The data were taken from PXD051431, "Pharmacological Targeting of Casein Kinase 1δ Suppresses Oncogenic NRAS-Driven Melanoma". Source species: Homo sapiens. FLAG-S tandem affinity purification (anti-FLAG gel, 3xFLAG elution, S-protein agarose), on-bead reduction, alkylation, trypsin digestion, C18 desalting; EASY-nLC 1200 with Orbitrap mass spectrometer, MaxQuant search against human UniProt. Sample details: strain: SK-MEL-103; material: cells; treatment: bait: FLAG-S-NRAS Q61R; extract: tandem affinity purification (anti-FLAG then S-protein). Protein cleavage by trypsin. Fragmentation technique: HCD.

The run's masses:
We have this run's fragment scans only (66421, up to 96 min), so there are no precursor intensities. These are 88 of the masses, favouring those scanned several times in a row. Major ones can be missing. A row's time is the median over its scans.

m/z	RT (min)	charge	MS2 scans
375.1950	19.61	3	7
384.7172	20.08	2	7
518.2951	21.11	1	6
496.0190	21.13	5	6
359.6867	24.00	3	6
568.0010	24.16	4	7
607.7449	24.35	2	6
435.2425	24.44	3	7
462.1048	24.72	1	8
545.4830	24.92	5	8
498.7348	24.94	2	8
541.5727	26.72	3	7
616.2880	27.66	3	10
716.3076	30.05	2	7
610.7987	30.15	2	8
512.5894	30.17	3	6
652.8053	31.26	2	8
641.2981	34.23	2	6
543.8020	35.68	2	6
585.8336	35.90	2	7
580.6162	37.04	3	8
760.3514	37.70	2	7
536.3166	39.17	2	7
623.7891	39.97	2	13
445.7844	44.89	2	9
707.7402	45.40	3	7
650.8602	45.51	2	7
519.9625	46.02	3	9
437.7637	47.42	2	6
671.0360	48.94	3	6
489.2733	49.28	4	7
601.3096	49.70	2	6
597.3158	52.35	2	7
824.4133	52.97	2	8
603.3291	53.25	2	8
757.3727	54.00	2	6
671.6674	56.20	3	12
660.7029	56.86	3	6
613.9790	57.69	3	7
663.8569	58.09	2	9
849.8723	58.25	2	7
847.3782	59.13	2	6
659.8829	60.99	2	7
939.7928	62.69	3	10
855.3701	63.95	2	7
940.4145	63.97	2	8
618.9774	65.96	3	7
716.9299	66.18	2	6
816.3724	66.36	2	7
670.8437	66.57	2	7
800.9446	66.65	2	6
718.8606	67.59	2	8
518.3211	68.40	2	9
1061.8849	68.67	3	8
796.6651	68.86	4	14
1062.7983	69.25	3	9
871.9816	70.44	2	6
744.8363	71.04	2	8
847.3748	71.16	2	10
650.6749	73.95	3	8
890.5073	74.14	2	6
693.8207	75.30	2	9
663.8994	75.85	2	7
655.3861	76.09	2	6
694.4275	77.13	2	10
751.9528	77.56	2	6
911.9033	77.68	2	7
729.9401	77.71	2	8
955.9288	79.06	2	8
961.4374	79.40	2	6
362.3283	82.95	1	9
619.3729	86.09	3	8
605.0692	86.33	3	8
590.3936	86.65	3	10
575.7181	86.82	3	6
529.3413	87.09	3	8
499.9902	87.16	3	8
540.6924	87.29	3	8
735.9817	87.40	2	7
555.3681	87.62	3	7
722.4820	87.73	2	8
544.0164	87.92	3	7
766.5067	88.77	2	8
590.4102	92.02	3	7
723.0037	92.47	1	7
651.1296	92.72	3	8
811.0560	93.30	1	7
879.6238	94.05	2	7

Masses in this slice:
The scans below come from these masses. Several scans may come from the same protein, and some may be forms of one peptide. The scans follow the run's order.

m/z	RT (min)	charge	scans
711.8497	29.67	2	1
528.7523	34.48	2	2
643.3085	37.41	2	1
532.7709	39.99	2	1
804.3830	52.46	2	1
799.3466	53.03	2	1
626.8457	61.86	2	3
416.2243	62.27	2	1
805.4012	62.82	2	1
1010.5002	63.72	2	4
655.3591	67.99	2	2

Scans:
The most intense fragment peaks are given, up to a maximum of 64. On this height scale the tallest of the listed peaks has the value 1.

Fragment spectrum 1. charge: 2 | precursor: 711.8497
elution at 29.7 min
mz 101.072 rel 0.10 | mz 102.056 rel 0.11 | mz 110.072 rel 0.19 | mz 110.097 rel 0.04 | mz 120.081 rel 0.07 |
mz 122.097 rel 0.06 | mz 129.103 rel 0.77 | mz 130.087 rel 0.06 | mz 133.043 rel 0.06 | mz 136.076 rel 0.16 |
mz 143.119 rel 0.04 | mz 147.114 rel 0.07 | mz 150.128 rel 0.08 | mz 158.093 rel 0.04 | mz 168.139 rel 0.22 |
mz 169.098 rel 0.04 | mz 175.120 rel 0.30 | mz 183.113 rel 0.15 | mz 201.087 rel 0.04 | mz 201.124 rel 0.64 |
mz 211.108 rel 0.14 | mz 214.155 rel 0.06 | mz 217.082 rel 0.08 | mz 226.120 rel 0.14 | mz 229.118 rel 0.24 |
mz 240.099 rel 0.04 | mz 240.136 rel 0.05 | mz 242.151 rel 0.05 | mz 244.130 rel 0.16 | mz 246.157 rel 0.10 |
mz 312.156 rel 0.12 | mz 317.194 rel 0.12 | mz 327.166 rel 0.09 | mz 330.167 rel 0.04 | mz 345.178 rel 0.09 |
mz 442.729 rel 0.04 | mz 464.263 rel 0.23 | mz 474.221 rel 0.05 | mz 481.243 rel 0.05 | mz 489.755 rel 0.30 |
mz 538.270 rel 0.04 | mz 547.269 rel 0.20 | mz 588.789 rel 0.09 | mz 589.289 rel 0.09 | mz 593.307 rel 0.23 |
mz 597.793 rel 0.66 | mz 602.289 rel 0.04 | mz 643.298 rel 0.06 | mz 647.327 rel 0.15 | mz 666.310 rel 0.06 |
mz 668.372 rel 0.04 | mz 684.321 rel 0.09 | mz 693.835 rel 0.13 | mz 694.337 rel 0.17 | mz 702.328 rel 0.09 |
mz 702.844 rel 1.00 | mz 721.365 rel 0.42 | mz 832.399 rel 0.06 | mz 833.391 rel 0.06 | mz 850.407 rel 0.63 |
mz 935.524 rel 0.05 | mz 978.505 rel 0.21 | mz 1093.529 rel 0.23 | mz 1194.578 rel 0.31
Peptide: EVTDKEQEFAAR (confidence 99%)
Source protein: Band 4.1-like protein 3 (EPB41L3, Q9Y2J2)
Annotated peaks: 101.072 imm. Q | 102.056 a1 | 120.081 imm. F | 158.093 y1-NH3 | 175.120 y1 | 201.124 a2 | 211.108 b2-H2O | 217.082 internal-TD | 229.118 b2 | 244.130 internal-DK | 246.157 y2 | 312.156 b3-H2O | 317.194 y3 | 327.166 internal-TDK-H2O | 330.167 b3 | 345.178 internal-TDK | 464.263 y4 | 474.221 internal-TDKE | 481.243 y8-NH3(2+) | 489.755 y8(2+) | 547.269 y9(2+) | 588.789 y10-H2O(2+) | 589.289 y10-H2O(2+) isotope | 593.307 y5 | 597.793 y10(2+) | 647.327 y11(2+) | 684.321 b6-H2O | 702.328 b6 | 702.844 precursor-H2O(2+) | 721.365 y6 | 832.399 y7-H2O | 850.407 y7 | 978.505 y8 | 1093.529 y9 | 1194.578 y10

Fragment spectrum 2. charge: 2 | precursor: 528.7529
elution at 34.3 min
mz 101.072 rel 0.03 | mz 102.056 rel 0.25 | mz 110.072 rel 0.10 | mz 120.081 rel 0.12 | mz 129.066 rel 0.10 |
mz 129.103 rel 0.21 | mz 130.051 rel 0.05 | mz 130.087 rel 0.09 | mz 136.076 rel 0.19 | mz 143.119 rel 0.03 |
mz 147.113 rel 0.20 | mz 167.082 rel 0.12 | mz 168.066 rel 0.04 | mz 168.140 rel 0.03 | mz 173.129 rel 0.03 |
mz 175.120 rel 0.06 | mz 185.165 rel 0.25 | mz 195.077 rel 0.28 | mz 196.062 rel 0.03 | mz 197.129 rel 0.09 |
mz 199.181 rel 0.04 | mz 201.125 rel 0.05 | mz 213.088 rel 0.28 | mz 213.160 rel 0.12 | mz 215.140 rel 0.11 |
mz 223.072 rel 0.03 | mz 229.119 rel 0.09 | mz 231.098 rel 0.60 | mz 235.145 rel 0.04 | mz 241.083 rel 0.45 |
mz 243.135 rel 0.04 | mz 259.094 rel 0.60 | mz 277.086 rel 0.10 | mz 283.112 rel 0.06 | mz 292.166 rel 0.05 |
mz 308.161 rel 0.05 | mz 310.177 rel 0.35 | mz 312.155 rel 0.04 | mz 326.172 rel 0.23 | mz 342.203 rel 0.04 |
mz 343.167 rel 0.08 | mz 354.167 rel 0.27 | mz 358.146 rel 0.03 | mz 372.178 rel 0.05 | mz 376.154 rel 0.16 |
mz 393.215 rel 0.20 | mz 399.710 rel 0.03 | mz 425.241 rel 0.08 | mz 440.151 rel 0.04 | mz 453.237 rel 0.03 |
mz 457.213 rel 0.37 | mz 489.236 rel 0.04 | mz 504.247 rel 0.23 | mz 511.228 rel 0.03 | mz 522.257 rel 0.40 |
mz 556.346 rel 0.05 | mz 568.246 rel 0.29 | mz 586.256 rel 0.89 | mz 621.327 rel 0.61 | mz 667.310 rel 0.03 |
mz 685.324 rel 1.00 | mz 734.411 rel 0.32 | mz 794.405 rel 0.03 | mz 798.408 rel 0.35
Peptide: EEIVEM[Oxidation]YK (confidence 99%)
Source protein: Myosin-9 (MYH9, P35579)
Annotated peaks: 102.056 a1 | 129.103 y1-H2O | 130.087 y1-NH3 | 136.076 imm. Y | 147.113 y1 | 185.165 internal-IV-CO | 201.125 internal-VE-CO | 213.160 internal-IV | 215.140 internal-EI-CO | 229.119 internal-VE | 231.098 a2 | 241.083 b2-H2O | 243.135 internal-EI | 259.094 b2 | 277.086 internal-EM[Oxidation] | 292.166 y2-H2O | 310.177 y2 | 342.203 internal-EIV | 343.167 y5(2+) | 354.167 b3-H2O | 358.146 internal-VEM[Oxidation]-H2O | 372.178 b3 | 376.154 internal-VEM[Oxidation] | 393.215 y3-CH4SO | 399.710 y6(2+) | 440.151 internal-EM[Oxidation]Y | 453.237 b4-H2O | 457.213 y3 | 489.236 internal-IVEM[Oxidation] | 522.257 y4-CH4SO | 568.246 y4-H2O | 586.256 y4 | 621.327 y5-CH4SO | 667.310 y5-H2O | 685.324 y5 | 734.411 y6-CH4SO | 798.408 y6

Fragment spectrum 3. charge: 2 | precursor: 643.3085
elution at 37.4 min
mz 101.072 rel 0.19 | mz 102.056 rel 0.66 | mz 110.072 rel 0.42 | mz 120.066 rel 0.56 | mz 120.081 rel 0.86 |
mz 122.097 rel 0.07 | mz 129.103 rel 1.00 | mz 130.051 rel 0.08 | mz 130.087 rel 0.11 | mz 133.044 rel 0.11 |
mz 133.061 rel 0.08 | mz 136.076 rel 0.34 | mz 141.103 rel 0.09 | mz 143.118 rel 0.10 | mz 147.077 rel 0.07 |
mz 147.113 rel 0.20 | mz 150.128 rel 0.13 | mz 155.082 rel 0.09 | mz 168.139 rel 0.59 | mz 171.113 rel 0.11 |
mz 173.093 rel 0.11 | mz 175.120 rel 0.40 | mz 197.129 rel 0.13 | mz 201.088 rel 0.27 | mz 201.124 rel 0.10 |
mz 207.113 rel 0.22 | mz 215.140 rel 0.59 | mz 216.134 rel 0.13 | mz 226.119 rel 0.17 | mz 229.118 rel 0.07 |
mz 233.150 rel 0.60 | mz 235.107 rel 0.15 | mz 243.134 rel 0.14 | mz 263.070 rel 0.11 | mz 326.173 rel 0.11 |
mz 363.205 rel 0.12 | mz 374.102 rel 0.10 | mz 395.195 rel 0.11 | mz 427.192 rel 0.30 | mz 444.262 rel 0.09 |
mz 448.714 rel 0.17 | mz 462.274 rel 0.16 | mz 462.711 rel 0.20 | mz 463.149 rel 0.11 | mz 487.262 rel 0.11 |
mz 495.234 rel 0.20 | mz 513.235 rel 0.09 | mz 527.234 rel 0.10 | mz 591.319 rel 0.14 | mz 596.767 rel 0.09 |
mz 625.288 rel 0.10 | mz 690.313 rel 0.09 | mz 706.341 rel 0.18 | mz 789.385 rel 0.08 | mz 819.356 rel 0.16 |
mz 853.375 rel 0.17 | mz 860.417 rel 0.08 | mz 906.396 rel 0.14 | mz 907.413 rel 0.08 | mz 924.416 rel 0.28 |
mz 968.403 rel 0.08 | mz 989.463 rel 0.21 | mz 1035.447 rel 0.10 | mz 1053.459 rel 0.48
Peptide: FSKVEDM[Oxidation]AELT (confidence 99%)
Source protein: Myosin-9 (MYH9, P35579) (or a close relative)
Annotated peaks: 102.056 y1-H2O | 120.066 y1 | 120.081 imm. F | 173.093 internal-AE-CO | 201.088 internal-AE | 201.124 internal-VE-CO | 207.113 a2 | 215.140 y2-H2O | 216.134 internal-SK | 229.118 internal-VE | 233.150 y2 | 235.107 b2 | 243.134 internal-EL | 263.070 internal-DM[Oxidation] | 363.205 b3 | 427.192 b7(2+) | 444.262 b4-H2O | 462.274 b4 | 462.711 b8(2+) | 463.149 internal-EDM[Oxidation]A | 527.234 b9(2+) | 591.319 b5 | 706.341 b6 | 789.385 b7-CH4SO | 853.375 b7 | 860.417 b8-CH4SO | 906.396 b8-H2O | 924.416 b8 | 989.463 b9-CH4SO | 1035.447 b9-H2O | 1053.459 b9

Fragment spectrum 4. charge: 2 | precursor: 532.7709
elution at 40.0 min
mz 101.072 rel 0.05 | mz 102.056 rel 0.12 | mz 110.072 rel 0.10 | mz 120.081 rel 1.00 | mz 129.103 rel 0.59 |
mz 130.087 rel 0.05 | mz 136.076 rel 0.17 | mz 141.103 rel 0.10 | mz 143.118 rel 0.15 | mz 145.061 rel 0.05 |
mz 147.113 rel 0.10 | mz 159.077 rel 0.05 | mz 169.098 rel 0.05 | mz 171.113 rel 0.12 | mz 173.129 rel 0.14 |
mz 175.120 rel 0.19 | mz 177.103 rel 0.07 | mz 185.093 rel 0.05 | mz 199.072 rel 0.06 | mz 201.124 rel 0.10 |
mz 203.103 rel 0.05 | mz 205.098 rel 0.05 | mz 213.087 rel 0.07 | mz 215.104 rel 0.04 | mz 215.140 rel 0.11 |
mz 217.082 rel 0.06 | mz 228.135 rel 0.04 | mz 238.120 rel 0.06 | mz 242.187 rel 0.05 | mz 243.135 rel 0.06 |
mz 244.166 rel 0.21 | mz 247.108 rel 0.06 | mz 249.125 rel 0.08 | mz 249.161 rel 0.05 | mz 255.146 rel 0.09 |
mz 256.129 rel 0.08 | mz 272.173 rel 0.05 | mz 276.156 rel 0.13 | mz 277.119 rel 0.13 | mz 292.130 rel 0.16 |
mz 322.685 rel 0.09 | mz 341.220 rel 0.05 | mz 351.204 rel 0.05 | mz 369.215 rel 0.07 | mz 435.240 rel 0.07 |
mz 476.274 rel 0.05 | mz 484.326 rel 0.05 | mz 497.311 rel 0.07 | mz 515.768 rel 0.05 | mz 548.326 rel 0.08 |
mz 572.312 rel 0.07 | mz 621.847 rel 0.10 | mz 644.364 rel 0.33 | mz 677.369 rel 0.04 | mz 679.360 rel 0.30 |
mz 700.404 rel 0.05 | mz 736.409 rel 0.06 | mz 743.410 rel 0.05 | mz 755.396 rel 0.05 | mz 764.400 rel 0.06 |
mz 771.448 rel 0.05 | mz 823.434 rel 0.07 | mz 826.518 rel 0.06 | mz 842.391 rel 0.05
Peptide: SGFEPASLKE (confidence 98%)
Source protein: Myosin-9 (MYH9, P35579)
Annotated peaks: 102.056 imm. E | 120.081 imm. F | 145.061 b2 | 238.120 internal-PAS-H2O | 256.129 internal-PAS | 276.156 y2 | 292.130 b3 | 322.685 y6(2+) | 369.215 internal-PASL | 476.274 y4 | 497.311 internal-PASLK | 644.364 y6 | 755.396 y7-H2O

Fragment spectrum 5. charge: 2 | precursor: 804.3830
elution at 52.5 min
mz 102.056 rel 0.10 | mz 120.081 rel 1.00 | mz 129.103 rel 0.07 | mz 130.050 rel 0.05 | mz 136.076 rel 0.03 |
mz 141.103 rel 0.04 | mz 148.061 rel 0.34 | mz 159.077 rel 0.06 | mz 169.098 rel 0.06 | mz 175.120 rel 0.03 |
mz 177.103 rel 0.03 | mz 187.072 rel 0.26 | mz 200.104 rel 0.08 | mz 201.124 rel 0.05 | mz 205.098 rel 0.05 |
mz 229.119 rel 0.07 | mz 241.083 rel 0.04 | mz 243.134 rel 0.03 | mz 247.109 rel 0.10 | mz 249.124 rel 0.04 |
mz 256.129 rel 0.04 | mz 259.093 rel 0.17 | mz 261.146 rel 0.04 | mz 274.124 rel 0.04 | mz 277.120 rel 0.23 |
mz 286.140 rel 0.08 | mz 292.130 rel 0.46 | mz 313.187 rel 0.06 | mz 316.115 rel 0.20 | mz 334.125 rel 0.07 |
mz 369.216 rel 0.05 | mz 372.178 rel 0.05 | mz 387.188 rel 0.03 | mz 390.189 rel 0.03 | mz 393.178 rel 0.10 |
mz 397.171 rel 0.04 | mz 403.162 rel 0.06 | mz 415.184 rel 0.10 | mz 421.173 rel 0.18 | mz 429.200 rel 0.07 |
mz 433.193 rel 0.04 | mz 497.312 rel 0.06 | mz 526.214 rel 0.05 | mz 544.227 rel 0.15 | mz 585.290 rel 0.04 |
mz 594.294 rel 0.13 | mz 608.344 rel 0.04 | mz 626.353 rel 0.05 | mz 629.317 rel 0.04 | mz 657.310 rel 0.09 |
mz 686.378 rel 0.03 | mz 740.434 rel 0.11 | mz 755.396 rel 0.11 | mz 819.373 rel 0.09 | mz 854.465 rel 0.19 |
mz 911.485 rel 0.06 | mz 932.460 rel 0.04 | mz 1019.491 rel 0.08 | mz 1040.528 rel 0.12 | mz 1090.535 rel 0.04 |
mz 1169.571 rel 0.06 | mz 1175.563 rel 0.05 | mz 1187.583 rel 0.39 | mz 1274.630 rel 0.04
Compared with scan 4, this peptide measures about 543.22 Da heavier. The peaks in common include that scan's b3. Moved by the same mass, divided by the ion's charge: scan 4's y2 to 819.373 (y7 here), y4 to 1019.491 (y9 here), y6 to 1187.583 (y11 here), y6(2+) to 594.294 (y11(2+) here).
Peptide: SGFEPASLKEEVGEE (confidence 99%)
Source protein: Myosin-9 (MYH9, P35579)
Annotated peaks: 102.056 imm. E | 120.081 imm. F | 130.050 y1-H2O | 141.103 internal-PA-CO | 148.061 y1 | 159.077 internal-AS | 169.098 internal-PA | 177.103 internal-GF-CO | 187.072 internal-GE | 201.124 internal-SL | 205.098 internal-GF | 229.119 internal-EV | 249.124 internal-FE-CO | 256.129 internal-PAS | 259.093 y2-H2O | 277.120 internal-FE | 286.140 internal-EVG | 292.130 b3 | 316.115 y3-H2O | 334.125 y3 | 369.216 internal-PASL | 387.188 internal-KEE | 393.178 a4 | 403.162 b4-H2O | 415.184 y4-H2O | 421.173 b4 | 433.193 y4 | 497.312 internal-PASLK | 544.227 y5-H2O | 585.290 y11-H2O(2+) | 594.294 y11(2+) | 626.353 internal-PASLKE | 819.373 y7 | 932.460 y8 | 1019.491 y9 | 1090.535 y10 | 1169.571 y11-H2O | 1175.563 b11 | 1187.583 y11 | 1274.630 b12

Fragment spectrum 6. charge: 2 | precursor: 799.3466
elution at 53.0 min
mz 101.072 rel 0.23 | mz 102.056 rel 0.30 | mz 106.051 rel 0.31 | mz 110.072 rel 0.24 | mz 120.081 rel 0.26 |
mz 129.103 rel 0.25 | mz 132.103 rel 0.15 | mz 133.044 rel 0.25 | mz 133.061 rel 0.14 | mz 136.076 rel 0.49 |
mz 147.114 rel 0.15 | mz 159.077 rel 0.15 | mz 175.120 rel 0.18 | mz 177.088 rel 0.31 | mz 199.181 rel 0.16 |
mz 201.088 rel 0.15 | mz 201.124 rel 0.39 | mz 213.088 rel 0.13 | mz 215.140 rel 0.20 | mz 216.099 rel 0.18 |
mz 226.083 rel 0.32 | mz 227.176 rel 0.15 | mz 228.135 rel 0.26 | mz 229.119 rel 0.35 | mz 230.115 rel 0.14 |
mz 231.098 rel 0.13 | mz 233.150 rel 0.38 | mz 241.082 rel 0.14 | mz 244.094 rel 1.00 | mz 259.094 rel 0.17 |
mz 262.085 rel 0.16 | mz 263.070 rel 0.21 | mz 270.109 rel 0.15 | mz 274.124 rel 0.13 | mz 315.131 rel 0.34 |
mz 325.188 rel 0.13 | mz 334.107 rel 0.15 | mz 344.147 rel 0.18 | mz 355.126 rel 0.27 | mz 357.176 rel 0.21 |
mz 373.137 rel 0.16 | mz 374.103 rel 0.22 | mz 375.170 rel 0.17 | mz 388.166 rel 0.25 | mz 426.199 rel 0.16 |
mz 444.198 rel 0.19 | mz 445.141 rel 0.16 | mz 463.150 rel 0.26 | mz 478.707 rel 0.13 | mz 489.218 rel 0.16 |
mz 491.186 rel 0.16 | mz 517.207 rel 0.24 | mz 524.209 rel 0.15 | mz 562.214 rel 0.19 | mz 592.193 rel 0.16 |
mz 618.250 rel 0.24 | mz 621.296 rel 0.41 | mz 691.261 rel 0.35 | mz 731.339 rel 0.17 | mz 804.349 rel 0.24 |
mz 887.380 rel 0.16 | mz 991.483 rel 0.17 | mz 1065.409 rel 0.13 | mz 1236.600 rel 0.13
Peptide: VEDM[Oxidation]AELTC[Carbamidomethyl]LNEAS (confidence 99%)
Source protein: Myosin-9 (MYH9, P35579) (or a close relative)
Annotated peaks: 102.056 imm. E | 106.051 y1 | 133.044 imm. C(cam) | 159.077 y2-H2O | 177.088 y2 | 201.124 a2 | 229.119 b2 | 315.131 internal-NEA | 334.107 internal-DM[Oxidation]A | 344.147 b3 | 357.176 internal-LNE | 375.170 internal-LTC[Carbamidomethyl] | 388.166 internal-C[Carbamidomethyl]LN | 463.150 internal-EDM[Oxidation]A | 489.218 internal-TC[Carbamidomethyl]LN | 491.186 b4 | 517.207 internal-C[Carbamidomethyl]LNE | 562.214 b5 | 691.261 b6 | 804.349 b7 | 887.380 b8-H2O

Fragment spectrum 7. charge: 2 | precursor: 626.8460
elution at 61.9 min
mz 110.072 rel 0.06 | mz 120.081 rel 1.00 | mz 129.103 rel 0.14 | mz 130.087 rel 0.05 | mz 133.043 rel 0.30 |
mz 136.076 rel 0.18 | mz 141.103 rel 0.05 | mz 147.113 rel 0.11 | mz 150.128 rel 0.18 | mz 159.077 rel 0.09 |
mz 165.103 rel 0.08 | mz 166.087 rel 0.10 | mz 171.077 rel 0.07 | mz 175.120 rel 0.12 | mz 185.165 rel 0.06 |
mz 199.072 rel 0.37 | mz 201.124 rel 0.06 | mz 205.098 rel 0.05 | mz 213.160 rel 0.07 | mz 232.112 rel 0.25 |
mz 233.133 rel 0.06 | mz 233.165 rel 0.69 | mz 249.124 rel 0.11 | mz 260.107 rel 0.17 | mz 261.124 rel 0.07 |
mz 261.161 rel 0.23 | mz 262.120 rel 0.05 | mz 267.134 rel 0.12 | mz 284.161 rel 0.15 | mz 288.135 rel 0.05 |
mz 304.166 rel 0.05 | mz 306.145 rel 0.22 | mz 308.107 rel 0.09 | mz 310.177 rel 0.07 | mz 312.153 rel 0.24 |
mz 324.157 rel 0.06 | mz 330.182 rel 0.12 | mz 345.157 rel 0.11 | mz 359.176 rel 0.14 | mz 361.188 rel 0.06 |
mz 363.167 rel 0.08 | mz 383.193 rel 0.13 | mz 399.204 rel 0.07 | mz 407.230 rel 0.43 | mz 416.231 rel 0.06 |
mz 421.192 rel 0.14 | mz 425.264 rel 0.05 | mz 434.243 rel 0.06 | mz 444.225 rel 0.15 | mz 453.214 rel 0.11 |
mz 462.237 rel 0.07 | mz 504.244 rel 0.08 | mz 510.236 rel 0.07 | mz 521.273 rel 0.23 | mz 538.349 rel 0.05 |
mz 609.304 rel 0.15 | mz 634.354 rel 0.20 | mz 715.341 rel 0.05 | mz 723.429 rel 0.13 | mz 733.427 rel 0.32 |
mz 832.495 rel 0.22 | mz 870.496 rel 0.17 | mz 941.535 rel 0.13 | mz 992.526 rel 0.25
Peptide: LFC[Carbamidomethyl]VVINPYK (confidence 99%)
Source protein: Myosin-9 (MYH9, P35579) (or a close relative)
Annotated peaks: 120.081 imm. F | 129.103 y1-H2O | 130.087 y1-NH3 | 133.043 imm. C(cam) | 136.076 imm. Y | 147.113 y1 | 185.165 internal-VI-CO | 213.160 internal-VI | 232.112 internal-C[Carbamidomethyl]V-CO | 233.165 a2 | 260.107 internal-C[Carbamidomethyl]V | 261.124 internal-PY | 261.161 b2 | 308.107 internal-FC[Carbamidomethyl] | 310.177 y2 | 359.176 internal-C[Carbamidomethyl]VV | 407.230 y3 | 421.192 b3 | 504.244 y4-NH3 | 521.273 y4 | 634.354 y5 | 733.427 y6 | 832.495 y7 | 992.526 y8

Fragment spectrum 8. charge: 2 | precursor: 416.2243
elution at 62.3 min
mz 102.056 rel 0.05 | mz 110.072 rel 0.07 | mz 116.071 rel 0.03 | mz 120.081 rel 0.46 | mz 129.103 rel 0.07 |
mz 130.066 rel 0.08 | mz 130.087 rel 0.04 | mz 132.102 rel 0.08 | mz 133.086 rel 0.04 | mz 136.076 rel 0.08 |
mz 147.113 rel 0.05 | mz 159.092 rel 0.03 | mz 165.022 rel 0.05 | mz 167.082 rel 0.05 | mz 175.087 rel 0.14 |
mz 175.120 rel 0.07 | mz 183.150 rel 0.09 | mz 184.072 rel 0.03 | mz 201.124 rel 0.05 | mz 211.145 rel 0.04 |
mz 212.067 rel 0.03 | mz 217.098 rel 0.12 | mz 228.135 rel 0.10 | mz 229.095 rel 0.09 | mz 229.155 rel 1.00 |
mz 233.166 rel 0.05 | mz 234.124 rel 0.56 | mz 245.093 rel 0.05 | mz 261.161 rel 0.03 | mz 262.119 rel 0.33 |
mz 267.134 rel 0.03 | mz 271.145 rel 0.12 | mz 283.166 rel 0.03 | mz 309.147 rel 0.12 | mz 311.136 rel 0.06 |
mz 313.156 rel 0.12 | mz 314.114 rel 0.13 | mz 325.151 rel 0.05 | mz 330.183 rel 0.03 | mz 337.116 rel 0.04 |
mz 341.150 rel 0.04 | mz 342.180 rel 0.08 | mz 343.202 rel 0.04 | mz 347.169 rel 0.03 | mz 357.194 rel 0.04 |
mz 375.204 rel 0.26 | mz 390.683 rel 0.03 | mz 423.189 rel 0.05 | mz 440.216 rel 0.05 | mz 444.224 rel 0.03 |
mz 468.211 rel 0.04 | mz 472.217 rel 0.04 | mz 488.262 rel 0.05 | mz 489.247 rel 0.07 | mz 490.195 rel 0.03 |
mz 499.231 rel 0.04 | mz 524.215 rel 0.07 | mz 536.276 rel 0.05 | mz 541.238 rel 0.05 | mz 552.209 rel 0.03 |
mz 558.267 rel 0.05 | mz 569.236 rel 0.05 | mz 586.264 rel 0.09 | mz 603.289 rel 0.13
Peptide: NFINNPL (confidence 95%)
Source protein: Myosin-9 (MYH9, P35579)
Annotated peaks: 120.081 imm. F | 132.102 y1 | 211.145 y2-H2O | 228.135 internal-IN | 229.095 internal-NN | 229.155 y2 | 233.166 internal-FI-CO | 234.124 a2 | 245.093 b2-NH3 | 261.161 internal-FI | 262.119 b2 | 342.180 internal-INN | 343.202 y3 | 357.194 b3-H2O | 375.204 b3 | 440.216 y4-NH3 | 472.217 b4-NH3 | 489.247 b4 | 586.264 b5-NH3 | 603.289 b5

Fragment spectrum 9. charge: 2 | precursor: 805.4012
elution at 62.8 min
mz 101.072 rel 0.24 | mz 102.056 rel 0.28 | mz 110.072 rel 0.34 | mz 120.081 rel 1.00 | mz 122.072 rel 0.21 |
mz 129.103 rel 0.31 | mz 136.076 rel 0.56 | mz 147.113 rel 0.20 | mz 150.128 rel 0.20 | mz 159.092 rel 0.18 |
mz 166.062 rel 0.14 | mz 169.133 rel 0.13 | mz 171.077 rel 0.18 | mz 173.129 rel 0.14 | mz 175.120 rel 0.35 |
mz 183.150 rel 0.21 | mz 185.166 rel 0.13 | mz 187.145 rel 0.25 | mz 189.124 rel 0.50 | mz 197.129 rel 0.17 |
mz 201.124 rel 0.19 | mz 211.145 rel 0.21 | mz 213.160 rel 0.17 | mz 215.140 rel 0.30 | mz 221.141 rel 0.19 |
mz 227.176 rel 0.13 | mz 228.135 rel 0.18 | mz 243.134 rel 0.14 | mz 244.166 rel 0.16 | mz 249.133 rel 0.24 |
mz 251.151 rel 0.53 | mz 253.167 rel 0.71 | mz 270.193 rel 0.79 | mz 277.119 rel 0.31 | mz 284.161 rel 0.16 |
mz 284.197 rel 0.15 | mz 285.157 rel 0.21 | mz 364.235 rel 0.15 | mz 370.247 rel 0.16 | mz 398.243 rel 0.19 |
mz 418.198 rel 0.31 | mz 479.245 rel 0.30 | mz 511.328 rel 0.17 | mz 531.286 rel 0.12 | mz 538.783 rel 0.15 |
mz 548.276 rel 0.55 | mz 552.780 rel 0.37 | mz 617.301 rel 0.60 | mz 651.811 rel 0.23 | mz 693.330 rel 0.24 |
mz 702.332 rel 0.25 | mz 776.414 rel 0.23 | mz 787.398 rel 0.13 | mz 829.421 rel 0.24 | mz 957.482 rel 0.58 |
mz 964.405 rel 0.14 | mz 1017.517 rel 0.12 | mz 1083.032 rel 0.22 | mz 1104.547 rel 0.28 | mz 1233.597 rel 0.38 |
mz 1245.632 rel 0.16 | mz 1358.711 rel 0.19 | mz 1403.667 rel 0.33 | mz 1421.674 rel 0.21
Peptide: IRPGEFEQFESTIG (confidence 85%)
Source protein: Band 4.1-like protein 3 (EPB41L3, Q9Y2J2)
Annotated peaks: 101.072 imm. Q | 102.056 imm. E | 120.081 imm. F | 189.124 y2 | 253.167 b2-NH3 | 270.193 b2 | 479.245 b8(2+) | 552.780 b9(2+) | 617.301 b10(2+) | 651.811 b11-H2O(2+) | 702.332 b12-H2O(2+) | 829.421 b7 | 957.482 b8 | 1104.547 b9 | 1233.597 b10 | 1403.667 b12-H2O | 1421.674 b12

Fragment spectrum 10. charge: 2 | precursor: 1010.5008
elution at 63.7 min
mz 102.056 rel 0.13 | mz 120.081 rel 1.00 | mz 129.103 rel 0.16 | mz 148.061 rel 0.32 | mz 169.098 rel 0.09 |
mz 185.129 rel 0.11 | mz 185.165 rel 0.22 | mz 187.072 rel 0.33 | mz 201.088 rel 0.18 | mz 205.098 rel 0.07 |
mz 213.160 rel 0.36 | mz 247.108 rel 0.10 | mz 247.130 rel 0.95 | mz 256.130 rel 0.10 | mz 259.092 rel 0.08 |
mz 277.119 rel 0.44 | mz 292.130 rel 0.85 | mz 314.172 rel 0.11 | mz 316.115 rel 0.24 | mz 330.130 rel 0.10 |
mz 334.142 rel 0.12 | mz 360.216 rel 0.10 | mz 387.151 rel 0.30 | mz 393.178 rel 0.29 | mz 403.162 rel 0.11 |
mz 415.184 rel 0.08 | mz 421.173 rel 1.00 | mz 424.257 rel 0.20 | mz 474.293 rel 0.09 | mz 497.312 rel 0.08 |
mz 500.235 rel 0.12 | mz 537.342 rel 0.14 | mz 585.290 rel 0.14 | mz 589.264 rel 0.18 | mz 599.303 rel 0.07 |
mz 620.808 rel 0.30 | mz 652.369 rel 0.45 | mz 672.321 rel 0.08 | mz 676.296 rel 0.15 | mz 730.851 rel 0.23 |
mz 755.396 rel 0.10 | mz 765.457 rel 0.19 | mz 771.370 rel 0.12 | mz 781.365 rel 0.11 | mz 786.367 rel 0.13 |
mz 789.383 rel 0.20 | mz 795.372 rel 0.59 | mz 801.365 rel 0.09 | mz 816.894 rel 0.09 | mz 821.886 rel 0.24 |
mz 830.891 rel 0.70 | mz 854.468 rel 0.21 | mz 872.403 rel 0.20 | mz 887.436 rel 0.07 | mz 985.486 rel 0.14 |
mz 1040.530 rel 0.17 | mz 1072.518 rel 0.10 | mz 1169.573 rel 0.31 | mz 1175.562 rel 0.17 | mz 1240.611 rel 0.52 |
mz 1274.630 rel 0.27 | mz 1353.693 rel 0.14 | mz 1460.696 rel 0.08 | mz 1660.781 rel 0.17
Against scan 5, this peptide measures about 412.24 Da heavier. The peaks in common include scan 5's b3, b4, b11, b12 and y1.
Peptide: SGFEPASLKEEVGEEAIVE (confidence 99%)
Source protein: Myosin-9 (MYH9, P35579)
Annotated peaks: 102.056 imm. E | 120.081 imm. F | 148.061 y1 | 169.098 internal-PA | 185.129 internal-AI | 185.165 internal-IV-CO | 187.072 internal-GE | 201.088 internal-EA | 205.098 internal-GF | 213.160 internal-IV | 247.130 y2 | 256.130 internal-PAS | 259.092 internal-EE | 277.119 internal-FE | 292.130 b3 | 314.172 internal-EAI | 316.115 internal-GEE | 330.130 internal-EEA | 334.142 internal-GFE | 360.216 y3 | 387.151 internal-GEEA | 393.178 a4 | 403.162 b4-H2O | 415.184 internal-EEVG | 421.173 b4 | 497.312 internal-PASLK | 589.264 b6 | 676.296 b7 | 730.851 b14(2+) | 771.370 b8-H2O | 786.367 b15-H2O(2+) | 789.383 b8 | 795.372 b15(2+) | 821.886 b16-H2O(2+) | 830.891 b16(2+) | 887.436 b17(2+) | 1175.562 b11 | 1274.630 b12 | 1460.696 b14 | 1660.781 b16

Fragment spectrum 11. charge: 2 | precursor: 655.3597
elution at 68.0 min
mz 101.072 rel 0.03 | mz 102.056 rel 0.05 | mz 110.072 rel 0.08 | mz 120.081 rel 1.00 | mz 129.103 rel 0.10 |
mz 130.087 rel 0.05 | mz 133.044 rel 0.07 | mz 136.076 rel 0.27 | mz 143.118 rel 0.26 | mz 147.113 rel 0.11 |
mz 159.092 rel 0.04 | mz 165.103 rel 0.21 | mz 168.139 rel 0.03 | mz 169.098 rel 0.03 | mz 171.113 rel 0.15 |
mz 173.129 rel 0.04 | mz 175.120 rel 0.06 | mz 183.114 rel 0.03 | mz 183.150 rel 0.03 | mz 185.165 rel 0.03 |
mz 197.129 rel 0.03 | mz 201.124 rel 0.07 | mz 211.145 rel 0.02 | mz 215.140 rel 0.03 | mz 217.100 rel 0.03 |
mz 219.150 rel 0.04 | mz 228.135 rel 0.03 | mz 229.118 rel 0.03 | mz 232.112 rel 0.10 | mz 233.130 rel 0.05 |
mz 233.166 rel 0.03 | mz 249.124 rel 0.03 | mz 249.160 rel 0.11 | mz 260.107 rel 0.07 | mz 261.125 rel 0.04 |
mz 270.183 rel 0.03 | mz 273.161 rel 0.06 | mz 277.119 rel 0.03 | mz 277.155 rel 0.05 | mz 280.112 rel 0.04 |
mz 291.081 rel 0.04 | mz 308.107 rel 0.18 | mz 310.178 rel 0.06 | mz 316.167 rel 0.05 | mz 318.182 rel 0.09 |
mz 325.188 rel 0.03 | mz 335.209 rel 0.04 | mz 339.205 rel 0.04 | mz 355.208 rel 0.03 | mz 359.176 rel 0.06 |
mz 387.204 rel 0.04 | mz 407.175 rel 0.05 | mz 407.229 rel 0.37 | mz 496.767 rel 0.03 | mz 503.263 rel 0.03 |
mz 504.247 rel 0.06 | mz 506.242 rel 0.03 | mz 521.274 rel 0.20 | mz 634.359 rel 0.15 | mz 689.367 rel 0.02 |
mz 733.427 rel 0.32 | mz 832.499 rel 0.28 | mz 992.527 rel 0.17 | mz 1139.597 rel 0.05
Against scan 7, the neutral mass is about 57.03 Da heavier. Shared peaks include that scan's y1, y2, y3, y4, y5, y6, y7 and y8. Shifted by that mass: scan 7's b2 to 318.182 (b3 here).
Peptide: GLFC[Carbamidomethyl]VVINPYK (confidence 99%)
Source protein: Myosin-9 (MYH9, P35579) (or a close relative)
Annotated peaks: 120.081 imm. F | 129.103 y1-H2O | 130.087 y1-NH3 | 133.044 imm. C(cam) | 136.076 imm. Y | 143.118 a2 | 147.113 y1 | 171.113 b2 | 228.135 internal-IN | 232.112 internal-C[Carbamidomethyl]V-CO | 233.130 internal-PY-CO | 260.107 internal-C[Carbamidomethyl]V | 261.125 internal-PY | 280.112 internal-FC[Carbamidomethyl]-CO | 308.107 internal-FC[Carbamidomethyl] | 310.178 y2 | 318.182 b3 | 325.188 internal-INP | 359.176 internal-C[Carbamidomethyl]VV | 407.175 internal-FC[Carbamidomethyl]V | 407.229 y3 | 496.767 y8(2+) | 503.263 y4-H2O | 504.247 y4-NH3 | 506.242 internal-FC[Carbamidomethyl]VV | 521.274 y4 | 634.359 y5 | 733.427 y6 | 832.499 y7 | 992.527 y8 | 1139.597 y9

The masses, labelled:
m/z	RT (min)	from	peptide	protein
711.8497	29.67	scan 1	EVTDKEQEFAAR	EPB41L3
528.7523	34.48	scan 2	EEIVEM[Oxidation]YK	MYH9
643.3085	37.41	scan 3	FSKVEDM[Oxidation]AELT	MYH9 (or a close relative)
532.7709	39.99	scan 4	SGFEPASLKE	MYH9
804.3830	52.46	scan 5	SGFEPASLKEEVGEE	MYH9
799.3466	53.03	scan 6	VEDM[Oxidation]AELTC[Carbamidomethyl]LNEAS	MYH9 (or a close relative)
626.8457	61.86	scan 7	LFC[Carbamidomethyl]VVINPYK	MYH9 (or a close relative)
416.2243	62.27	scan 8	NFINNPL	MYH9
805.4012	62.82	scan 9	IRPGEFEQFESTIG	EPB41L3
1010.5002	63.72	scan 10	SGFEPASLKEEVGEEAIVE	MYH9
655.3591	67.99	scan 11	GLFC[Carbamidomethyl]VVINPYK	MYH9 (or a close relative)

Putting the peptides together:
- Scans 1 and 9: 2 peptides of Band 4.1-like protein 3 (EPB41L3, Q9Y2J2). These scans cover residues 61-72 and 351-364 of its 1087 residues.
- Scans 2, 3, 4, 5, 6, 7, 8, 10 and 11: 9 peptides of Myosin-9 (MYH9, P35579). These scans cover residues 15-21, 39-57, 80-96, 115-125 and 132-139 of its 1960 residues. 4 of the peptides could also come from a close relative.